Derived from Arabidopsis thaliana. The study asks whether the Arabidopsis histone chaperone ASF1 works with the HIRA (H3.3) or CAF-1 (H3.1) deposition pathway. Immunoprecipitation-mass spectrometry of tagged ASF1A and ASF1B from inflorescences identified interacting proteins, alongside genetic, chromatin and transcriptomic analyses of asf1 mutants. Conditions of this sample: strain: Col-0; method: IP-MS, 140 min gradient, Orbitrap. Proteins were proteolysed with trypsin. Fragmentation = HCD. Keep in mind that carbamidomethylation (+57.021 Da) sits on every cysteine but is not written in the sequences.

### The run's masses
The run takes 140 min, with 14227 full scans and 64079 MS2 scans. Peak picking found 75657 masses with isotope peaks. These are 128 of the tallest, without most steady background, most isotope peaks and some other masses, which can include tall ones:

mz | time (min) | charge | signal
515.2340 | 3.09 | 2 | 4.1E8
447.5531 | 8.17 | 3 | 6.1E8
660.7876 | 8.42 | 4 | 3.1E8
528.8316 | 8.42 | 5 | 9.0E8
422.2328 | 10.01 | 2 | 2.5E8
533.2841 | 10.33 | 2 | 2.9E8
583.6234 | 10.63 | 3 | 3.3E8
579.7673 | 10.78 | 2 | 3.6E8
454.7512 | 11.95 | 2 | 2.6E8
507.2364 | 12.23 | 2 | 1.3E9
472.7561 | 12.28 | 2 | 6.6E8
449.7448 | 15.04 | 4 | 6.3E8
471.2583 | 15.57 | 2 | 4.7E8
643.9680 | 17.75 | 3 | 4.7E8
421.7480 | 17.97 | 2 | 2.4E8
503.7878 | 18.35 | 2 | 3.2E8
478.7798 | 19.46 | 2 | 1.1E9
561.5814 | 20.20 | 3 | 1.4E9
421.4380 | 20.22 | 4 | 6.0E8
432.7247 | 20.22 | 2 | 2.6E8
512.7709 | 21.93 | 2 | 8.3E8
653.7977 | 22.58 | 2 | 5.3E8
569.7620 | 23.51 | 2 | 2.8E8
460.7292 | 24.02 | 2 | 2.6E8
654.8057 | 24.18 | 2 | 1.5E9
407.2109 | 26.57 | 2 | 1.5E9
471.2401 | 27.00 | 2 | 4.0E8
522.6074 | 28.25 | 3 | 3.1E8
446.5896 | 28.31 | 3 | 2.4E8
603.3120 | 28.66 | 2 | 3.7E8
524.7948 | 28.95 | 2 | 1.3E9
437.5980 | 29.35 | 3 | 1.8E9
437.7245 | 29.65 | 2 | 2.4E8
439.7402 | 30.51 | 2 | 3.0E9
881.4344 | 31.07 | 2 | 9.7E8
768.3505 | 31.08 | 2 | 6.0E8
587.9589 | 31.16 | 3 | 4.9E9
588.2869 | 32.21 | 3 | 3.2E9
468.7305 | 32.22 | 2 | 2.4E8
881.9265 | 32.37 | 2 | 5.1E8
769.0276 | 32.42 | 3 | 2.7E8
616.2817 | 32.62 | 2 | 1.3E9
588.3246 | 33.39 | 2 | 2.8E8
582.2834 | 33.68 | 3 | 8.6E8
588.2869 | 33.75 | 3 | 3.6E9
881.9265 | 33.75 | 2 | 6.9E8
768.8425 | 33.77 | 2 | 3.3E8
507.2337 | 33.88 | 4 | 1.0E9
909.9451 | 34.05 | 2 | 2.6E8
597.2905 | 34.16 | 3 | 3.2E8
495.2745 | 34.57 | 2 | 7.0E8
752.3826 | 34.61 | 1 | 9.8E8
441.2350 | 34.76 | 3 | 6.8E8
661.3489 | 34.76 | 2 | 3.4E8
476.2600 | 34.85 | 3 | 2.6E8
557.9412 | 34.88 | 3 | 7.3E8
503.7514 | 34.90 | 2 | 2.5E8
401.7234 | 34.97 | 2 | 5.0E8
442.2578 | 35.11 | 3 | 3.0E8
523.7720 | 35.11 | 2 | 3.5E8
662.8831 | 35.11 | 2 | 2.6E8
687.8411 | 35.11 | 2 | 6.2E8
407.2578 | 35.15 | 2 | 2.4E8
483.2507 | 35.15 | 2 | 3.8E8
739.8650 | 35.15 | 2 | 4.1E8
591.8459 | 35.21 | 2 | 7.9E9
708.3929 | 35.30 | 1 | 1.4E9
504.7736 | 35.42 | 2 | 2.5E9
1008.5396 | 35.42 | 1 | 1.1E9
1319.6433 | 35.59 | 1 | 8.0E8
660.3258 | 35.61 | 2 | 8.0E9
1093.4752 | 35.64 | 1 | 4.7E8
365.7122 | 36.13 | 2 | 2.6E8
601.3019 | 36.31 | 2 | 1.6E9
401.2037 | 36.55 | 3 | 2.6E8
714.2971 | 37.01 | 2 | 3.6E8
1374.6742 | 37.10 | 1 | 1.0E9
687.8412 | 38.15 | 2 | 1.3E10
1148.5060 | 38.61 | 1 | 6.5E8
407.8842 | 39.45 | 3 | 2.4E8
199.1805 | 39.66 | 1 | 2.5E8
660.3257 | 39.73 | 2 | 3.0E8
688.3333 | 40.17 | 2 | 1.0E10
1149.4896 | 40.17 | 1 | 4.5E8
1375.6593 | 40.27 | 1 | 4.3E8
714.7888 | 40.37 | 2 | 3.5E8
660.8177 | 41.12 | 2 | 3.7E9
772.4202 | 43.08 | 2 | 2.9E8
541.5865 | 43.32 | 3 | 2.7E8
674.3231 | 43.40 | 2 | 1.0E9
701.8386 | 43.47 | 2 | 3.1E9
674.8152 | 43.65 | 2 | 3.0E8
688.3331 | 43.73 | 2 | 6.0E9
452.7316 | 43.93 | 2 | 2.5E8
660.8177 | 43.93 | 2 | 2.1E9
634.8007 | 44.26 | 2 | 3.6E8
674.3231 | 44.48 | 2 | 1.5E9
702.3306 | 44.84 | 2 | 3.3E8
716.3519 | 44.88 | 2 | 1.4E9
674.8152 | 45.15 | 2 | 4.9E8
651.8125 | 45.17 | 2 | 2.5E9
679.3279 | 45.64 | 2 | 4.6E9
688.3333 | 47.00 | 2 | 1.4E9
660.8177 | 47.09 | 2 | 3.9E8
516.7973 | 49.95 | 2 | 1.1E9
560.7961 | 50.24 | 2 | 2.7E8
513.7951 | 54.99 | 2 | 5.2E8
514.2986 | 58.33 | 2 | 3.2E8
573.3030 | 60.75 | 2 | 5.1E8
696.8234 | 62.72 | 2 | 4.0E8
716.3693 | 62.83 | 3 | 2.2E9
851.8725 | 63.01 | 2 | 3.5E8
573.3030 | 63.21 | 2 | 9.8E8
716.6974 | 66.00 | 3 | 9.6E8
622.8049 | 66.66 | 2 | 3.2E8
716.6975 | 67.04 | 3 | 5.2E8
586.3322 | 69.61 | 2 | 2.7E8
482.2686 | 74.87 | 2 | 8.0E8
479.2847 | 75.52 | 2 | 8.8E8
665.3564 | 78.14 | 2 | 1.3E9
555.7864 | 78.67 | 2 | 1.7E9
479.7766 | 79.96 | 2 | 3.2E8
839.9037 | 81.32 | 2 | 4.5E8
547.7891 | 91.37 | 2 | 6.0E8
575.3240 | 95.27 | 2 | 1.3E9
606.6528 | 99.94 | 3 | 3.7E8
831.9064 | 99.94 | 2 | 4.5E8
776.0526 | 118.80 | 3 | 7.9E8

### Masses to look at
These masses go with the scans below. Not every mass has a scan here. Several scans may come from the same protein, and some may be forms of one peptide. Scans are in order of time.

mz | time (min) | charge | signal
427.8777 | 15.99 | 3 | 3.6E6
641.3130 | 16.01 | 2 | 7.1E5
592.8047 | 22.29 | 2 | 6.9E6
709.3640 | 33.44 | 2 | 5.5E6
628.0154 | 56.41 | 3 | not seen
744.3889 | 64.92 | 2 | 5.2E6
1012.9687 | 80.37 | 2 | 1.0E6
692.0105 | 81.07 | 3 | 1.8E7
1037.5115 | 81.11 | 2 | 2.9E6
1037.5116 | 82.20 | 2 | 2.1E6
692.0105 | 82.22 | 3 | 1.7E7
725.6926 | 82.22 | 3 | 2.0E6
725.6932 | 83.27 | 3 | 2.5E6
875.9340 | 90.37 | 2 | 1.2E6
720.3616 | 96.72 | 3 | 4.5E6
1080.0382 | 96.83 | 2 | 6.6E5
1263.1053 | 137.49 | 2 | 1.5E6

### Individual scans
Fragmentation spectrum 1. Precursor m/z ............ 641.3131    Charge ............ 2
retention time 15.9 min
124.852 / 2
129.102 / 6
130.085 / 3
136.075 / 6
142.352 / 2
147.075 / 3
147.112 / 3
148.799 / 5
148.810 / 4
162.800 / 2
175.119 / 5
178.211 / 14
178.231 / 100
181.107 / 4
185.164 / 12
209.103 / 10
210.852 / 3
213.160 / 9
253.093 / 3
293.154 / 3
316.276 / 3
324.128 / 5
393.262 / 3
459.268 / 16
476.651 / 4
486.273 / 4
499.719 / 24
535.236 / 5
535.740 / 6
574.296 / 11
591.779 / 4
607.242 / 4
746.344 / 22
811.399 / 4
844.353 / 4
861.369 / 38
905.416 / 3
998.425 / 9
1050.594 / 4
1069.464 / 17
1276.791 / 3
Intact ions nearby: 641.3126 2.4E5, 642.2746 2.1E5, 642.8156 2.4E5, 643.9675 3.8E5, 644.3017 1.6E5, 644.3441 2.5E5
ID: VIAHDGDDLGNR, probability 99%
Protein: Uncharacterized protein F12P21.4 (F12P21.4, Q9C756)
Annotated peaks:
- y1, 175.119
- AH-CO internal, 181.107
- a2, 185.164
- AH internal, 209.103
- b2, 213.160
- HD internal, 253.093
- AHD internal, 324.128
- y4, 459.268
- y9++, 499.719
- y10++, 535.236
- y10++ isotope, 535.740
- y5, 574.296
- y11++, 591.779
- y7, 746.344
- y8, 861.369
- y9, 998.425
- y10, 1069.464

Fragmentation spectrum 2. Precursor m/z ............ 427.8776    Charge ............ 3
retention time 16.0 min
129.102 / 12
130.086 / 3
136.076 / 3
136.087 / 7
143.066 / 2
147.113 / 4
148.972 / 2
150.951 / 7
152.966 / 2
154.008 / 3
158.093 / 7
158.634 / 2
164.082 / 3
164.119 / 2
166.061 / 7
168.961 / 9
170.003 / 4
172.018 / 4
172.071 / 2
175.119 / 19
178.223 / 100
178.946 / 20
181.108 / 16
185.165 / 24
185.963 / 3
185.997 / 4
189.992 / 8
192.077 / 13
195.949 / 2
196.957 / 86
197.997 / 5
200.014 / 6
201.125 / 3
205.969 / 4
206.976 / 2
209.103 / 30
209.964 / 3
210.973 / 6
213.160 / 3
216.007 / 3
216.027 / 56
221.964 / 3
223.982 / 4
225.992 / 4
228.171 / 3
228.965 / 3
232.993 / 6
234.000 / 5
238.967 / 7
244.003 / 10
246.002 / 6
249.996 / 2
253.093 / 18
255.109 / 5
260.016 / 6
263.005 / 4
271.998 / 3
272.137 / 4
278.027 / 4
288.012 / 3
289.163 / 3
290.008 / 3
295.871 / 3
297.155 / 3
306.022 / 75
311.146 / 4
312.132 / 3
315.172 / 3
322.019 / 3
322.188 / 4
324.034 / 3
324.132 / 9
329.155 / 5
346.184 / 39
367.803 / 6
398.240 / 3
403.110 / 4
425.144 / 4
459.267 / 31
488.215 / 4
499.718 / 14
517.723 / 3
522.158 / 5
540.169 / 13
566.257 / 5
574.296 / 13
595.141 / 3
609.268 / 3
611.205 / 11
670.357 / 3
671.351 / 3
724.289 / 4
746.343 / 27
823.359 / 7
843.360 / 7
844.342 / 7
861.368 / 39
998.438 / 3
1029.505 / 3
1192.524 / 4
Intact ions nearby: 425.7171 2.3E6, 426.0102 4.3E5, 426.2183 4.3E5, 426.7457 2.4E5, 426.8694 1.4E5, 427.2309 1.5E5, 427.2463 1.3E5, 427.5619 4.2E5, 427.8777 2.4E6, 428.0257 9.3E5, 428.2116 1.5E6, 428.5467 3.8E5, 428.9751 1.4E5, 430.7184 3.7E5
Same neutral mass as scan 1, at another charge and at about the same time. The peaks in common include that scan's b2, y1, y4, y5, y7, y8, y9 and y9++.
ID: VIAHDGDDLGNR, probability 99%
Protein: Uncharacterized protein F12P21.4 (F12P21.4, Q9C756)
Annotated peaks:
- y1-NH3, 158.093
- y1, 175.119
- a2, 185.165
- b2, 213.160
- y2-NH3, 272.137
- y2, 289.163
- b6++, 297.155
- IAH internal, 322.188
- AHD internal, 324.132
- y3-NH3, 329.155
- y3, 346.184
- DGDD internal, 403.110
- HDGD internal, 425.144
- y4, 459.267
- y9++, 499.718
- y5, 574.296
- y7, 746.343
- b8, 823.359
- y8-H2O, 843.360
- y8-NH3, 844.342
- y8, 861.368
- y9, 998.438

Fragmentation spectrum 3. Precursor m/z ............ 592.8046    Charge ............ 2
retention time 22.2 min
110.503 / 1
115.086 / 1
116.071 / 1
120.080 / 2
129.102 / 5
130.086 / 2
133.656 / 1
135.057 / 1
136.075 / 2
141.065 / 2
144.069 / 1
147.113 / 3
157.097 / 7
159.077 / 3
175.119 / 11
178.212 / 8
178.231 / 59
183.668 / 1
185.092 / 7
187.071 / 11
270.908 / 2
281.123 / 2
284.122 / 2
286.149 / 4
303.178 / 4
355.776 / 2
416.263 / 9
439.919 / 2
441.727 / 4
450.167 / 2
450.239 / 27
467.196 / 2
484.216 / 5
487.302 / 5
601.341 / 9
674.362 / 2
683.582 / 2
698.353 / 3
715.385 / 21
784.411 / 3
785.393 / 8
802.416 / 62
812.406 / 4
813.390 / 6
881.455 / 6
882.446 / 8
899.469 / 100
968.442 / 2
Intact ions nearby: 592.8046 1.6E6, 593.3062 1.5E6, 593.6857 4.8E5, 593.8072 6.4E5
ID: ADVPSNNAIQR, probability 99%
Protein: Uncharacterized protein F12P21.4 (F12P21.4, Q9C756)
Annotated peaks:
- PS-CO internal, 157.097
- a2, 159.077
- y1, 175.119
- PS internal, 185.092
- b2, 187.071
- y2-NH3, 286.149
- y2, 303.178
- y3, 416.263
- y8-NH3++, 441.727
- y8++, 450.239
- PSNNA internal, 484.216
- y4, 487.302
- y5, 601.341
- y6-NH3, 698.353
- y6, 715.385
- y7-H2O, 784.411
- y7-NH3, 785.393
- y7, 802.416
- y8-H2O, 881.455
- y8, 899.469

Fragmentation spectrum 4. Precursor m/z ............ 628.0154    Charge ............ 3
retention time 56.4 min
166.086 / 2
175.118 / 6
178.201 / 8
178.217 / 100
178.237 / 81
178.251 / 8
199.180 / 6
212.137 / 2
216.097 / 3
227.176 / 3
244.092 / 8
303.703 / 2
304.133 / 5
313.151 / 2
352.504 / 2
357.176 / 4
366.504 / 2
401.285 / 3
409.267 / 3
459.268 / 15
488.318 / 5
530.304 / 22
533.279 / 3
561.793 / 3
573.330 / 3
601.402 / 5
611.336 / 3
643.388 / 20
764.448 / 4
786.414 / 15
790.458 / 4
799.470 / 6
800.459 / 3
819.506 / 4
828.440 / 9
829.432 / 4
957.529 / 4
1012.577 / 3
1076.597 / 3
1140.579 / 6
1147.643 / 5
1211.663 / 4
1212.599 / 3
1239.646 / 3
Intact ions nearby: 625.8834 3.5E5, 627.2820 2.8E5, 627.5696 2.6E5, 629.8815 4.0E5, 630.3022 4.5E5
ID: unassigned

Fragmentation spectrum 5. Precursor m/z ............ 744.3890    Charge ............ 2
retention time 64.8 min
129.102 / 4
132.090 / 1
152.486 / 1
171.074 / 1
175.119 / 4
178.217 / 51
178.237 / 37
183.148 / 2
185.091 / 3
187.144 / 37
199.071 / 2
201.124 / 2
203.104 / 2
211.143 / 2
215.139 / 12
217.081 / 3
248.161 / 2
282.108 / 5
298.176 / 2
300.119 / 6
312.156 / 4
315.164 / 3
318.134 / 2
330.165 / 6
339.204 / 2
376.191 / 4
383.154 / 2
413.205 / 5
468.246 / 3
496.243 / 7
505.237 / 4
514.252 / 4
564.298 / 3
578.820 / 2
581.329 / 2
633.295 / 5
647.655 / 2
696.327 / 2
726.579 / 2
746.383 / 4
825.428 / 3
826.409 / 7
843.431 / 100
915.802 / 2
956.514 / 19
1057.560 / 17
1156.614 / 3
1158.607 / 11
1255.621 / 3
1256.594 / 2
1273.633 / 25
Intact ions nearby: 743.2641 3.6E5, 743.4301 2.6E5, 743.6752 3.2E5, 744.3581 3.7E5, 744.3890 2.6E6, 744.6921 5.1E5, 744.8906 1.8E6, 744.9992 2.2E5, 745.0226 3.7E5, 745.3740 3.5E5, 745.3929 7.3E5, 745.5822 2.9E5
ID: TLDTTLPLQESNR, probability 99%
Protein: Uncharacterized protein F12P21.4 (F12P21.4, Q9C756)
Annotated peaks:
- y1, 175.119
- LP-CO internal, 183.148
- TT-H2O internal, 185.091
- a2, 187.144
- DT-H2O internal, 199.071
- TT internal, 203.104
- LP internal, 211.143
- b2, 215.139
- DT internal, 217.081
- b3-H2O, 312.156
- b3, 330.165
- PLQ internal, 339.204
- y3, 376.191
- b4-H2O, 413.205
- PLQE internal, 468.246
- y4, 505.237
- b5-H2O, 514.252
- y5, 633.295
- y6, 746.383
- y7-H2O, 825.428
- y7-NH3, 826.409
- y7, 843.431
- y8, 956.514
- y9, 1057.560
- y10, 1158.607
- y11-H2O, 1255.621
- y11, 1273.633

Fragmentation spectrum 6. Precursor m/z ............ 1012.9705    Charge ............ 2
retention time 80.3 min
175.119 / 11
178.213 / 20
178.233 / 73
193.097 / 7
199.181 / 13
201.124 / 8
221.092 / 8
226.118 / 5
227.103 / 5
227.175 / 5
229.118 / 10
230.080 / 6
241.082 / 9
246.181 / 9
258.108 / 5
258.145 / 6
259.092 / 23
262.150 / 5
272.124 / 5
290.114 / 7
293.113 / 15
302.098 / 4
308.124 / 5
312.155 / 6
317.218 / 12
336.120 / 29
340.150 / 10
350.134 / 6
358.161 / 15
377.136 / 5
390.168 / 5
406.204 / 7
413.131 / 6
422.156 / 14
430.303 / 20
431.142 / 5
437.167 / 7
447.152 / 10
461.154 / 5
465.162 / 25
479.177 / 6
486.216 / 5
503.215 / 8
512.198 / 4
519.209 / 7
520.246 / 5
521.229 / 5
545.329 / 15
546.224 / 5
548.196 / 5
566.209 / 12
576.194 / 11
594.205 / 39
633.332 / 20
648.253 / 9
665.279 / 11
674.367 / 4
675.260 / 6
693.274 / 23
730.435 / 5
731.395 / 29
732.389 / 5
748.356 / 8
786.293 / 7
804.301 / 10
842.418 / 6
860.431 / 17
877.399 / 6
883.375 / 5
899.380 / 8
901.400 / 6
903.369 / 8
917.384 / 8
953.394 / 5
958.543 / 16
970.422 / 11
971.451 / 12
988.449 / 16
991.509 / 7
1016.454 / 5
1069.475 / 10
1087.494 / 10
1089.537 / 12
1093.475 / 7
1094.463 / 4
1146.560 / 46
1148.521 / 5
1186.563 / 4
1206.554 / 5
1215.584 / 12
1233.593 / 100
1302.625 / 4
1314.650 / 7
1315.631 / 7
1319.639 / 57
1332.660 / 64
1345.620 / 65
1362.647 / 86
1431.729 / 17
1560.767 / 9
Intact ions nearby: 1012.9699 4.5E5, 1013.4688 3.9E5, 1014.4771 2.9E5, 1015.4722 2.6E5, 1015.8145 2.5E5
ID: DGYEEVVSGTQEGEDLAVK, probability 99%
Protein: Uncharacterized protein F12P21.4 (F12P21.4, Q9C756)
Annotated peaks:
- y2, 246.181
- GED internal, 302.098
- a3, 308.124
- y3, 317.218
- b3, 336.120
- EEV-H2O internal, 340.150
- GYE internal, 350.134
- EEV internal, 358.161
- YEE internal, 422.156
- y4, 430.303
- EGED internal, 431.142
- a4, 437.167
- b4-H2O, 447.152
- b4, 465.162
- GYEE internal, 479.177
- y5, 545.329
- a5, 566.209
- b5-H2O, 576.194
- b5, 594.205
- a6, 665.279
- y6, 674.367
- b6-H2O, 675.260
- b6, 693.274
- y7, 731.395
- y8-H2O, 842.418
- y8, 860.431
- y10, 1089.537
- y11, 1146.560
- y12-H2O, 1215.584
- y12, 1233.593
- y13-H2O, 1314.650
- y13-NH3, 1315.631
- y13, 1332.660
- y14, 1431.729
- y15, 1560.767

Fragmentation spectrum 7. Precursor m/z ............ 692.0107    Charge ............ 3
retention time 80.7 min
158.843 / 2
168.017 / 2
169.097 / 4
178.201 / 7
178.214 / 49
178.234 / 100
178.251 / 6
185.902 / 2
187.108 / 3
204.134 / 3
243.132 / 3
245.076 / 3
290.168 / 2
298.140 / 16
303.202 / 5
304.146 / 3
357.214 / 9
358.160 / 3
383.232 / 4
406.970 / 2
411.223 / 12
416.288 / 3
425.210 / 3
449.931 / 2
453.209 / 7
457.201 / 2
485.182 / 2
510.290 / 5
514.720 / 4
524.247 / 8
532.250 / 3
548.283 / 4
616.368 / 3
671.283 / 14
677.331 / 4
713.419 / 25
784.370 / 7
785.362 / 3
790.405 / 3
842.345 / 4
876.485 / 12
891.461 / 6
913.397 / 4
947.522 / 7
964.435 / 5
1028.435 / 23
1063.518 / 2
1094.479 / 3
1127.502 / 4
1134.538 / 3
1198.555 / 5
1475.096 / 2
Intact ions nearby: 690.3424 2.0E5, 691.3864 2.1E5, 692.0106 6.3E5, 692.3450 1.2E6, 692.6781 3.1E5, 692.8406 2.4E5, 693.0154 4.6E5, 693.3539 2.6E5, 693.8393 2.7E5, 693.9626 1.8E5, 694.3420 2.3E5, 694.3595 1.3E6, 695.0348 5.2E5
ID: SVHEAM[Oxidation]LEDVAYPAEIVGK, probability 99%
Protein: Small ribosomal subunit protein eS7y (RPS7B, Q9M885)
Annotated peaks:
- b2-H2O, 169.097
- b2, 187.108
- y2, 204.134
- PAE internal, 298.140
- y3, 303.202
- y7++, 357.214
- LED internal, 358.160
- PAEI internal, 411.223
- y4, 416.288
- b4, 453.209
- HEAM[Oxidation] internal, 485.182
- PAEIV internal, 510.290
- b9++, 514.720
- b5, 524.247
- y6, 616.368
- b6, 671.283
- y7, 713.419
- b7, 784.370
- y8, 876.485
- b8, 913.397
- y9, 947.522
- b9-CH4SO, 964.435
- b9, 1028.435
- b10, 1127.502
- b11-CH4SO, 1134.538
- b11, 1198.555

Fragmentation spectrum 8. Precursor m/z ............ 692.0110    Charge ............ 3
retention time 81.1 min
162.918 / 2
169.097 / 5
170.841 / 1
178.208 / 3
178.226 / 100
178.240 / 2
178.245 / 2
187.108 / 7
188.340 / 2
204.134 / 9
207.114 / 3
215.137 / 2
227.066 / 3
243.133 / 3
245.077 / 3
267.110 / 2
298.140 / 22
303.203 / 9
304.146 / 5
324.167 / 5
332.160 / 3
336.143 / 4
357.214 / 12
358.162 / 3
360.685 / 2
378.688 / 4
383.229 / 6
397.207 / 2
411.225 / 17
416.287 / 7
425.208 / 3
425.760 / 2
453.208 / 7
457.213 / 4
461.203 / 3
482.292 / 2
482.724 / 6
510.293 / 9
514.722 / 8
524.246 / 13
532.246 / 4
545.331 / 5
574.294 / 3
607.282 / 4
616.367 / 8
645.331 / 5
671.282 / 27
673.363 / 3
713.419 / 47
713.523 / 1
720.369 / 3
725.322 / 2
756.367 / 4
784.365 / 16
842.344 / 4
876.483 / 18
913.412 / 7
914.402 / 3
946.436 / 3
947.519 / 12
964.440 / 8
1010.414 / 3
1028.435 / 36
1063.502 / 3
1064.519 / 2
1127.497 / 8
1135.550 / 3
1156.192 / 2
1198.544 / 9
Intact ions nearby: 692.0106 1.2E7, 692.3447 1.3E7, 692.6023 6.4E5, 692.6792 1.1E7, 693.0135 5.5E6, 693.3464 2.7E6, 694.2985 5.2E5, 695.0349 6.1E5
Same precursor as scan 7 and at about the same time. Shared peaks include that scan's y2, y3, y4, y6, y7, y7++, y8 and y9.
ID: SVHEAM[Oxidation]LEDVAYPAEIVGK, probability 99%
Protein: Small ribosomal subunit protein eS7y (RPS7B, Q9M885)
Annotated peaks:
- b2-H2O, 169.097
- b2, 187.108
- y2, 204.134
- LE-CO internal, 215.137
- ED-H2O internal, 227.066
- LE internal, 243.133
- ED internal, 245.077
- HE internal, 267.110
- PAE internal, 298.140
- y3, 303.203
- b3, 324.167
- AYP internal, 332.160
- b6++, 336.143
- y7++, 357.214
- LED internal, 358.162
- PAEI internal, 411.225
- y4, 416.287
- b4, 453.208
- EAM[Oxidation]L internal, 461.203
- PAEIV internal, 510.293
- b9++, 514.722
- b5, 524.246
- y5, 545.331
- b6-CH4SO, 607.282
- y6, 616.367
- b6, 671.282
- y7, 713.419
- b7-CH4SO, 720.369
- a7, 756.367
- b7, 784.365
- y8, 876.483
- b8, 913.412
- y9, 947.519
- b9-CH4SO, 964.440
- b9, 1028.435
- b10-CH4SO, 1063.502
- b10, 1127.497
- b11, 1198.544

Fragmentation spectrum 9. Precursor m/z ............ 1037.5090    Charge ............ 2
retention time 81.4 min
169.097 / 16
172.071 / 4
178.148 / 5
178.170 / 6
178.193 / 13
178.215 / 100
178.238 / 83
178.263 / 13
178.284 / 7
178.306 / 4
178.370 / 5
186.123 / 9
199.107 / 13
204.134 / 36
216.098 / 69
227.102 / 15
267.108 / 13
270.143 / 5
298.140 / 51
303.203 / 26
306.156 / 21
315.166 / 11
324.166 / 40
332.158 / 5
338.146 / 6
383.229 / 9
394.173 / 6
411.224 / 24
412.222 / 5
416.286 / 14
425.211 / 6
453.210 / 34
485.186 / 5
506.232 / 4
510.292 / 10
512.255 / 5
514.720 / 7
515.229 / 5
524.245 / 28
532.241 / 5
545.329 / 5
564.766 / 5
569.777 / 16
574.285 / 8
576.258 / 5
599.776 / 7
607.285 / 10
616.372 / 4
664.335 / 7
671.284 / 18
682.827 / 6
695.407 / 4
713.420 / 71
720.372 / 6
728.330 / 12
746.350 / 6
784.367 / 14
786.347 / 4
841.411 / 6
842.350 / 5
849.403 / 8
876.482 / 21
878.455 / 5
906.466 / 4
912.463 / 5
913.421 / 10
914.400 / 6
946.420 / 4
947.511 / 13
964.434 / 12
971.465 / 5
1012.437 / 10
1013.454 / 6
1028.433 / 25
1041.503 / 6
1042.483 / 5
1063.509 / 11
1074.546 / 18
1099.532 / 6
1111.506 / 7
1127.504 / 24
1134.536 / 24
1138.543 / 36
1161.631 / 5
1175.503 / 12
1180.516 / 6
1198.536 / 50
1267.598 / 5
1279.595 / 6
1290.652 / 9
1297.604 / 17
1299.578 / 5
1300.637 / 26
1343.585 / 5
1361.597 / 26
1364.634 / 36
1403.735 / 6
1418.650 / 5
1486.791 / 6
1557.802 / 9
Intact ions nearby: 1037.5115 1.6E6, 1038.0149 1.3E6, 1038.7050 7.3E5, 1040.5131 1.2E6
Same neutral mass as scan 7, in a different charge state. Recurring here: scan 7's b11, y2, y3, y4, y6, y7, y8 and y9.
ID: SVHEAM[Oxidation]LEDVAYPAEIVGK, probability 99%
Protein: Small ribosomal subunit protein eS7y (RPS7B, Q9M885)
Annotated peaks:
- b2-H2O, 169.097
- y2-H2O, 186.123
- y2, 204.134
- PAE internal, 298.140
- y3, 303.203
- b3-H2O, 306.156
- b3, 324.166
- AYP internal, 332.158
- HEA internal, 338.146
- PAEI internal, 411.224
- y4, 416.286
- a4, 425.211
- b4, 453.210
- b5-H2O, 506.232
- PAEIV internal, 510.292
- b9++, 514.720
- b5, 524.245
- y5, 545.329
- b11++, 599.776
- b6-CH4SO, 607.285
- y6, 616.372
- b6, 671.284
- y7-H2O, 695.407
- y7, 713.420
- b7, 784.367
- b8-CH4SO, 849.403
- y8, 876.482
- y9, 947.511
- b9-CH4SO, 964.434
- b9, 1028.433
- b10-CH4SO, 1063.509
- b10, 1127.504
- b11-CH4SO, 1134.536
- b11-H2O, 1180.516
- b11, 1198.536
- y12, 1290.652
- b12-CH4SO, 1297.604
- b12-H2O, 1343.585
- b12, 1361.597
- y13, 1403.735

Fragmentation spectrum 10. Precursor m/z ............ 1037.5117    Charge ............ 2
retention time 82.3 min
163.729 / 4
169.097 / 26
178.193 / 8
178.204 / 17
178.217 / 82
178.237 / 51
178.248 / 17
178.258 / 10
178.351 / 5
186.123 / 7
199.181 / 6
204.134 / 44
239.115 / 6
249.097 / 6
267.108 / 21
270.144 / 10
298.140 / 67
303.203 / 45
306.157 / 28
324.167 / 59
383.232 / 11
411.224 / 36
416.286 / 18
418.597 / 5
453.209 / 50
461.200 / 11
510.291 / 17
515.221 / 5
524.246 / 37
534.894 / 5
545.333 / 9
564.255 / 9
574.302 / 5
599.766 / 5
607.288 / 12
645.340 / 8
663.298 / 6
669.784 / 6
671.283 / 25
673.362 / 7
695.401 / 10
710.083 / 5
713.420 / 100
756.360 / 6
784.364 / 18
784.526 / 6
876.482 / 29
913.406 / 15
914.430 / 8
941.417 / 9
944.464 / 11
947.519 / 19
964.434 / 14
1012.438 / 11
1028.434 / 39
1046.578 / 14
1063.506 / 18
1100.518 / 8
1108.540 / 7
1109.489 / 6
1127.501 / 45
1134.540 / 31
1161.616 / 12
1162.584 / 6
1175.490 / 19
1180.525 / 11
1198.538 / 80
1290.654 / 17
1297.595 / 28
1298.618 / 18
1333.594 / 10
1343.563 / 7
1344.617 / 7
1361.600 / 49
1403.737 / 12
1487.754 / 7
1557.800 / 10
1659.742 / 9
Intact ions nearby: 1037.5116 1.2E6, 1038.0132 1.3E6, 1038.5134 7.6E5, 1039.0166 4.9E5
Same neutral mass as scan 7, in a different charge state, but 2 min later. Recurring here: that scan's b10, b11, y2, y3, y4, y7, y8 and y9.
ID: SVHEAM[Oxidation]LEDVAYPAEIVGK, probability 99%
Protein: Small ribosomal subunit protein eS7y (RPS7B, Q9M885)
Annotated peaks:
- b2-H2O, 169.097
- y2-H2O, 186.123
- y2, 204.134
- HE-CO internal, 239.115
- HE-H2O internal, 249.097
- HE internal, 267.108
- PAE internal, 298.140
- y3, 303.203
- b3-H2O, 306.157
- b3, 324.167
- PAEI internal, 411.224
- y4, 416.286
- b4, 453.209
- YPAE internal, 461.200
- PAEIV internal, 510.291
- b5, 524.246
- y5, 545.333
- b10++, 564.255
- b6, 671.283
- y7-H2O, 695.401
- y7, 713.420
- b7, 784.364
- y8, 876.482
- b8, 913.406
- y17++, 944.464
- y9, 947.519
- b9-CH4SO, 964.434
- b9, 1028.434
- y10, 1046.578
- b10-CH4SO, 1063.506
- b10-H2O, 1109.489
- b10, 1127.501
- b11-CH4SO, 1134.540
- y11, 1161.616
- b11-H2O, 1180.525
- b11, 1198.538
- y12, 1290.654
- b12, 1361.600
- y13, 1403.737

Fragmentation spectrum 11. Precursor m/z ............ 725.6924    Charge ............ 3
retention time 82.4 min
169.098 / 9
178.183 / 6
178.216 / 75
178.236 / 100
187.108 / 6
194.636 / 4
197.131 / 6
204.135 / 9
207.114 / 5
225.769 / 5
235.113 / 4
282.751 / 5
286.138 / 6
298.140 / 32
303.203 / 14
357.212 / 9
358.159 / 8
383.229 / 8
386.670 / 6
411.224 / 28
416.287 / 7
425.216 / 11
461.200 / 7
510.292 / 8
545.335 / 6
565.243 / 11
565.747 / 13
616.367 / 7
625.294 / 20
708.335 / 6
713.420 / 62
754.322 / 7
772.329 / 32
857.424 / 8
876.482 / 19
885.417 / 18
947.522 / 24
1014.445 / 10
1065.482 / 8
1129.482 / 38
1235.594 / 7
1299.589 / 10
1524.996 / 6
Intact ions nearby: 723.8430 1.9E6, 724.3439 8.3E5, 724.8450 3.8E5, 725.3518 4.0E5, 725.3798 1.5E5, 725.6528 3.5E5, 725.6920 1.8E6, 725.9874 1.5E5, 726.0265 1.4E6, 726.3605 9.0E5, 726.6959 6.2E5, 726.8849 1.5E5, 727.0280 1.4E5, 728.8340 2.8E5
Against scan 8, the neutral mass is about 101.04 Da heavier. The peaks in common include scan 8's y3, y4, y5, y6, y7, y7++, y8 and y9. Shifted by that mass, divided by the ion's charge: that scan's b3 to 425.216 (b4 here), b5 to 625.294 (b6 here), b6 to 772.329 (b7 here), b6++ to 386.670 (b7++ here), b7 to 885.417 (b8 here).
ID: TSVHEAM[Oxidation]LEDVAYPAEIVGK, probability 99%
Protein: Small ribosomal subunit protein eS7y (RPS7B, Q9M885)
Annotated peaks:
- PA internal, 169.098
- y2-NH3, 187.108
- y2, 204.135
- DVA internal, 286.138
- PAE internal, 298.140
- y3, 303.203
- y7++, 357.212
- LED internal, 358.159
- b7++, 386.670
- PAEI internal, 411.224
- y4, 416.287
- b4, 425.216
- YPAE internal, 461.200
- PAEIV internal, 510.292
- y5, 545.335
- b10++, 565.243
- b10++ isotope, 565.747
- y6, 616.367
- b6, 625.294
- b7-CH4SO, 708.335
- y7, 713.420
- b7-H2O, 754.322
- b7, 772.329
- a8, 857.424
- y8, 876.482
- b8, 885.417
- y9, 947.522
- b10-CH4SO, 1065.482
- b10, 1129.482
- b12-CH4SO, 1235.594
- b12, 1299.589

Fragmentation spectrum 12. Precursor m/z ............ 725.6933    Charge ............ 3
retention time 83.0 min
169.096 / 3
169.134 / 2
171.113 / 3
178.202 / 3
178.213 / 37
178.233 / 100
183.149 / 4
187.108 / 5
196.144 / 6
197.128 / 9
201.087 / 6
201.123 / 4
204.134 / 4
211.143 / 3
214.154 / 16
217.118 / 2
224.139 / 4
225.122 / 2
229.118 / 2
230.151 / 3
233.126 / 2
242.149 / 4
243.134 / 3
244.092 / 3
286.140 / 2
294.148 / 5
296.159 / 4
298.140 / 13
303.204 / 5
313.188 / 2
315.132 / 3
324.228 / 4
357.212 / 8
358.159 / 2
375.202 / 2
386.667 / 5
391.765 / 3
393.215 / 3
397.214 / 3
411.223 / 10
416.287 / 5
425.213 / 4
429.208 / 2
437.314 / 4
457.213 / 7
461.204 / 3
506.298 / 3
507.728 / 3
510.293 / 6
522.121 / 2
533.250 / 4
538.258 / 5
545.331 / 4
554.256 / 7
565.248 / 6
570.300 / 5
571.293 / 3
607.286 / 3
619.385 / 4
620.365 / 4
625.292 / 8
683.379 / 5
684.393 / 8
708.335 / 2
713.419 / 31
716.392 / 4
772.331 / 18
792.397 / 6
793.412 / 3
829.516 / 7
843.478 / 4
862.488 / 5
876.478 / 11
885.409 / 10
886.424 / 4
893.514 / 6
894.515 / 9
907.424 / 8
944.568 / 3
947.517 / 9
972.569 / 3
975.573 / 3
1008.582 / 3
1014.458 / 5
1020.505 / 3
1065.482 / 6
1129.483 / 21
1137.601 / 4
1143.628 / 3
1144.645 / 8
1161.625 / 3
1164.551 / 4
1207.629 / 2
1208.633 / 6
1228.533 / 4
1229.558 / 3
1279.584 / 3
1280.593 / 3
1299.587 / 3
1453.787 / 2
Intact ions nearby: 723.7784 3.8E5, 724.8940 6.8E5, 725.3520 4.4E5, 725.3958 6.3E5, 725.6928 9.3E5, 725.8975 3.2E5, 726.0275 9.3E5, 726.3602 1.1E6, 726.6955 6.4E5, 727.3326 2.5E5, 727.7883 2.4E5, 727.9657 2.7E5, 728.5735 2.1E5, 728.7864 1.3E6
Same precursor as scan 11. Recurring here: that scan's y2, y3, y4, y5, y7, y7++, y8 and y9.
ID: TSVHEAM[Oxidation]LEDVAYPAEIVGK, probability 99%
Protein: Small ribosomal subunit protein eS7y (RPS7B, Q9M885)
Annotated peaks:
- y2-NH3, 187.108
- y2, 204.134
- DVA internal, 286.140
- PAE internal, 298.140
- y3, 303.204
- y7++, 357.212
- LED internal, 358.159
- b7++, 386.667
- PAEI internal, 411.223
- y4, 416.287
- b4, 425.213
- EAM[Oxidation]L internal, 461.204
- b9++, 507.728
- PAEIV internal, 510.293
- y5, 545.331
- b5, 554.256
- b10++, 565.248
- b6-H2O, 607.286
- b6, 625.292
- b7-CH4SO, 708.335
- y7, 713.419
- b7, 772.331
- y8, 876.478
- b8, 885.409
- y9, 947.517
- b9, 1014.458
- b10-CH4SO, 1065.482
- b10, 1129.483
- y11, 1161.625
- b11-CH4SO, 1164.551
- b11, 1228.533
- b12, 1299.587

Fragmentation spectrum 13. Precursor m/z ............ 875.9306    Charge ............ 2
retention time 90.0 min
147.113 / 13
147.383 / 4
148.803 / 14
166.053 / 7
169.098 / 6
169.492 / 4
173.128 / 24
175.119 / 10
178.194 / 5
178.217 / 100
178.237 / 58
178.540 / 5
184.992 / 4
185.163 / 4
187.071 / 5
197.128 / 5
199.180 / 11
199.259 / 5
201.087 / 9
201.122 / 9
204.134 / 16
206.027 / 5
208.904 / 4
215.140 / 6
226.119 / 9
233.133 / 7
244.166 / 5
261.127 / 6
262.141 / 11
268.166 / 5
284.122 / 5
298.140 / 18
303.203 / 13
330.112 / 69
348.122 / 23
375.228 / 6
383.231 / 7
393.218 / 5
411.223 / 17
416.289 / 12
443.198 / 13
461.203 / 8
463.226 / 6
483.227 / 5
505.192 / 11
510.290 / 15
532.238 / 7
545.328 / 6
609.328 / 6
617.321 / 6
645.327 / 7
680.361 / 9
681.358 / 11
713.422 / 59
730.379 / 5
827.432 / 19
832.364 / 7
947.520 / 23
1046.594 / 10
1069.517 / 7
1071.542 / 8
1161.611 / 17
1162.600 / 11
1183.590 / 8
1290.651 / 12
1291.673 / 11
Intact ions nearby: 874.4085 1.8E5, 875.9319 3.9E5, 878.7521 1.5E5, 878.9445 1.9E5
Compared with scan 9, the neutral mass is about 323.16 Da lighter. Recurring here: scan 9's y2, y3, y4, y5, y7, y9 and y12. Moved by the same mass: scan 9's b5 to 201.087 (b2 here), b6 to 348.122 (b3 here), b7 to 461.203 (b4 here).
ID: EAM[Oxidation]LEDVAYPAEIVGK, probability 99%
Protein: Small ribosomal subunit protein eS7y (RPS7B, Q9M885)
Annotated peaks:
- y1, 147.113
- b2, 201.087
- y2, 204.134
- b3-CH4SO, 284.122
- PAE internal, 298.140
- y3, 303.203
- b3-H2O, 330.112
- b3, 348.122
- PAEI internal, 411.223
- y4, 416.289
- b4-H2O, 443.198
- b4, 461.203
- PAEIV internal, 510.290
- y5, 545.328
- y7, 713.422
- y9, 947.520
- y10, 1046.594
- y11, 1161.611
- y12, 1290.651

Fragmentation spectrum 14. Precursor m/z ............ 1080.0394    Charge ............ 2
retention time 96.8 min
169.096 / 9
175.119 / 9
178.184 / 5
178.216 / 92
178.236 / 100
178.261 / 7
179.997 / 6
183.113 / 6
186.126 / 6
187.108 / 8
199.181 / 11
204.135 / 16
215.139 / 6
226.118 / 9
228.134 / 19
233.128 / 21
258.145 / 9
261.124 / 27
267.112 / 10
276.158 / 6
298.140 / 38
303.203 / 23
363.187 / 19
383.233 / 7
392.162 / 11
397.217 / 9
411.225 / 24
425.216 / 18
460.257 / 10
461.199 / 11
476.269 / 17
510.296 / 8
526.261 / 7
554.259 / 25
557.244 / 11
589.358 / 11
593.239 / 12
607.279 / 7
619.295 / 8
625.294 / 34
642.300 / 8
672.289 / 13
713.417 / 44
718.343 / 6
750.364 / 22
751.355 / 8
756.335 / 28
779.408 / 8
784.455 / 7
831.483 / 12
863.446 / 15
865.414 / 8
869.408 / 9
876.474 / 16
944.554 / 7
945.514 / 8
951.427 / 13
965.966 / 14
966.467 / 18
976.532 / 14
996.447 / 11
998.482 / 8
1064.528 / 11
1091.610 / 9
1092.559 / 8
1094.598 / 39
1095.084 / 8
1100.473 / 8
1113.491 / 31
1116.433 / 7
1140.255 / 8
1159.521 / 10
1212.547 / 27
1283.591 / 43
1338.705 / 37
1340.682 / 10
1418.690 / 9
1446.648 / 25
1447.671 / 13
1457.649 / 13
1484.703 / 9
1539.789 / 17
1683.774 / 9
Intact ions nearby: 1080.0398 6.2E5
Compared with scan 11, this peptide measures about 15.99 Da lighter. Recurring here: scan 11's b4, b6, y2, y3, y7 and y8. Shifted by that mass, divided by the ion's charge: that scan's b7 to 756.335, b8 to 869.408, b10 to 1113.491, b10++ to 557.244, b12 to 1283.591.
ID: TSVHEAMLEDVAYPAEIVGK, probability 99%
Protein: Small ribosomal subunit protein eS7y (RPS7B, Q9M885)
Annotated peaks:
- y2-H2O, 186.126
- y2-NH3, 187.108
- y2, 204.135
- PAE internal, 298.140
- y3, 303.203
- a4, 397.217
- PAEI internal, 411.225
- b4, 425.216
- a5, 526.261
- b5, 554.259
- b10++, 557.244
- b6-H2O, 607.279
- b6, 625.294
- b12++, 642.300
- y7, 713.417
- b7, 756.335
- b8, 869.408
- y8, 876.474
- b10, 1113.491
- b11, 1212.547
- b12, 1283.591
- b13, 1446.648

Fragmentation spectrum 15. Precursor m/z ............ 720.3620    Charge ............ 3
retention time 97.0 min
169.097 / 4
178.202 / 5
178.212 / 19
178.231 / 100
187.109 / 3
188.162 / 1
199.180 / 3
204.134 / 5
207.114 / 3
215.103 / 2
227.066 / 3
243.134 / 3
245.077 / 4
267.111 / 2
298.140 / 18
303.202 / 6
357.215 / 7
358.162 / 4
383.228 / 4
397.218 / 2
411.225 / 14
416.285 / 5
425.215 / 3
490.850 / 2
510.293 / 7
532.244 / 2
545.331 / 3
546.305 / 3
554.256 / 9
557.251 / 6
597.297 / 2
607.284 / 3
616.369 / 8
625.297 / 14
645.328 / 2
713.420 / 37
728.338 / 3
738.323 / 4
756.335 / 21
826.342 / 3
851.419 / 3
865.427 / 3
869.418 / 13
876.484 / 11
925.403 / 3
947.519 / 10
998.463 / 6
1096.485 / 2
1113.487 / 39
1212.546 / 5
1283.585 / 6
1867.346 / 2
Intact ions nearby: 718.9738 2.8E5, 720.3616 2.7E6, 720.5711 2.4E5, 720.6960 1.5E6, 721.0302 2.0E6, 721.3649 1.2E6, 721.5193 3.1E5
The same neutral mass as scan 14, in a different charge state and at about the same time. The peaks in common include scan 14's b10, b10++, b11, b12, y2, y3, y7 and y8.
ID: TSVHEAMLEDVAYPAEIVGK, probability 99%
Protein: Small ribosomal subunit protein eS7y (RPS7B, Q9M885)
Annotated peaks:
- PA internal, 169.097
- y2-NH3, 187.109
- y2, 204.134
- DV internal, 215.103
- ED-H2O internal, 227.066
- LE internal, 243.134
- ED internal, 245.077
- HE internal, 267.111
- PAE internal, 298.140
- y3, 303.202
- y7++, 357.215
- LED internal, 358.162
- a4, 397.218
- PAEI internal, 411.225
- y4, 416.285
- b4, 425.215
- PAEIV internal, 510.293
- y5, 545.331
- b5, 554.256
- b10++, 557.251
- a6, 597.297
- b6-H2O, 607.284
- y6, 616.369
- b6, 625.297
- y7, 713.420
- a7, 728.338
- b7-H2O, 738.323
- b7, 756.335
- b8-H2O, 851.419
- b8, 869.418
- y8, 876.484
- y9, 947.519
- b9, 998.463
- b10, 1113.487
- b11, 1212.546
- b12, 1283.585

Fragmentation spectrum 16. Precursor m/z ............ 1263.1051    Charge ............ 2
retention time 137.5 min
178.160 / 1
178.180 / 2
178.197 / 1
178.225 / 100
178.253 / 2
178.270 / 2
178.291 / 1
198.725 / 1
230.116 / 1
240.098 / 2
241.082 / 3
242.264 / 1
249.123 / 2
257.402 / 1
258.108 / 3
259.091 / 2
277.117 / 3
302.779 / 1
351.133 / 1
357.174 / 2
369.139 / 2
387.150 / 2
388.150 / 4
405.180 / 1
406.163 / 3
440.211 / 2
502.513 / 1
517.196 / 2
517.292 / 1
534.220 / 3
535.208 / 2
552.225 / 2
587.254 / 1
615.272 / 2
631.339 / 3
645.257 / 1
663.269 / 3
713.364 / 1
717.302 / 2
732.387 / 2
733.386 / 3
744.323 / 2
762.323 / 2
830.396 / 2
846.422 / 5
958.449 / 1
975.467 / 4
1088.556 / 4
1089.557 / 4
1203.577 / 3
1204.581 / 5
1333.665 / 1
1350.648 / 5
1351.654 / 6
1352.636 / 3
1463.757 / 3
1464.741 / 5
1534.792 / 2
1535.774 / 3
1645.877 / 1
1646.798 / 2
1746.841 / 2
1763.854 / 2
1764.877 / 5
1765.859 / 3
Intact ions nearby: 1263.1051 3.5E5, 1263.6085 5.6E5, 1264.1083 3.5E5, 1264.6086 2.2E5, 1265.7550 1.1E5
ID: EFEEQVTQALFDLENTNQELK, probability 99%
Protein: Small ribosomal subunit protein eS7y (RPS7B, Q9M885)
Annotated peaks:
- a2, 249.123
- b2, 277.117
- EQV internal, 357.174
- EEQ-H2O internal, 369.139
- EEQ internal, 387.150
- b3-H2O, 388.150
- b3, 406.163
- b4-H2O, 517.196
- y4, 517.292
- FEEQ internal, 534.220
- b4, 535.208
- y5, 631.339
- b5-H2O, 645.257
- b5, 663.269
- y6, 732.387
- b6-H2O, 744.323
- b6, 762.323
- y7, 846.422
- y8-NH3, 958.449
- y8, 975.467
- y9, 1088.556
- y9 isotope, 1089.557
- y10, 1203.577
- y10 isotope, 1204.581
- y11, 1350.648
- y11 isotope, 1351.654
- y12, 1463.757
- y13, 1534.792
- y15-NH3, 1746.841
- y15, 1763.854

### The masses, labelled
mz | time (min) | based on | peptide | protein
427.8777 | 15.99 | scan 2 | VIAHDGDDLGNR | F12P21.4
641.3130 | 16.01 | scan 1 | VIAHDGDDLGNR | F12P21.4
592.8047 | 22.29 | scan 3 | ADVPSNNAIQR | F12P21.4
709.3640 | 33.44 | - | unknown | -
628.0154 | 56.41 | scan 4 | unknown | -
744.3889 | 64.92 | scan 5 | TLDTTLPLQESNR | F12P21.4
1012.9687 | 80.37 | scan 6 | DGYEEVVSGTQEGEDLAVK | F12P21.4
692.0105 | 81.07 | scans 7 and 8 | SVHEAM[Oxidation]LEDVAYPAEIVGK | RPS7B
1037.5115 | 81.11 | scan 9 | SVHEAM[Oxidation]LEDVAYPAEIVGK | RPS7B
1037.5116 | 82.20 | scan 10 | SVHEAM[Oxidation]LEDVAYPAEIVGK | RPS7B
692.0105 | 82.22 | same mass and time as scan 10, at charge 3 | SVHEAM[Oxidation]LEDVAYPAEIVGK | RPS7B
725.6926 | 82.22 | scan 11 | TSVHEAM[Oxidation]LEDVAYPAEIVGK | RPS7B
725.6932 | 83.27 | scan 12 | TSVHEAM[Oxidation]LEDVAYPAEIVGK | RPS7B
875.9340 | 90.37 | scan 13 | EAM[Oxidation]LEDVAYPAEIVGK | RPS7B
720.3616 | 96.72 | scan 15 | TSVHEAMLEDVAYPAEIVGK | RPS7B
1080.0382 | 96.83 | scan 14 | TSVHEAMLEDVAYPAEIVGK | RPS7B
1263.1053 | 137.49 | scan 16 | EFEEQVTQALFDLENTNQELK | RPS7B

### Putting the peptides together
- Scans 1, 2, 3, 5 and 6: 4 peptides of Uncharacterized protein F12P21.4 (F12P21.4, Q9C756). These scans cover residues 717-728, 733-756 and 810-828 of its 873 residues.
- Scans 7, 8, 9, 10, 11, 12, 13, 14, 15 and 16: 4 peptides of Small ribosomal subunit protein eS7y (RPS7B, Q9M885). These scans cover residues 18-38 and 120-139 of its 191 residues.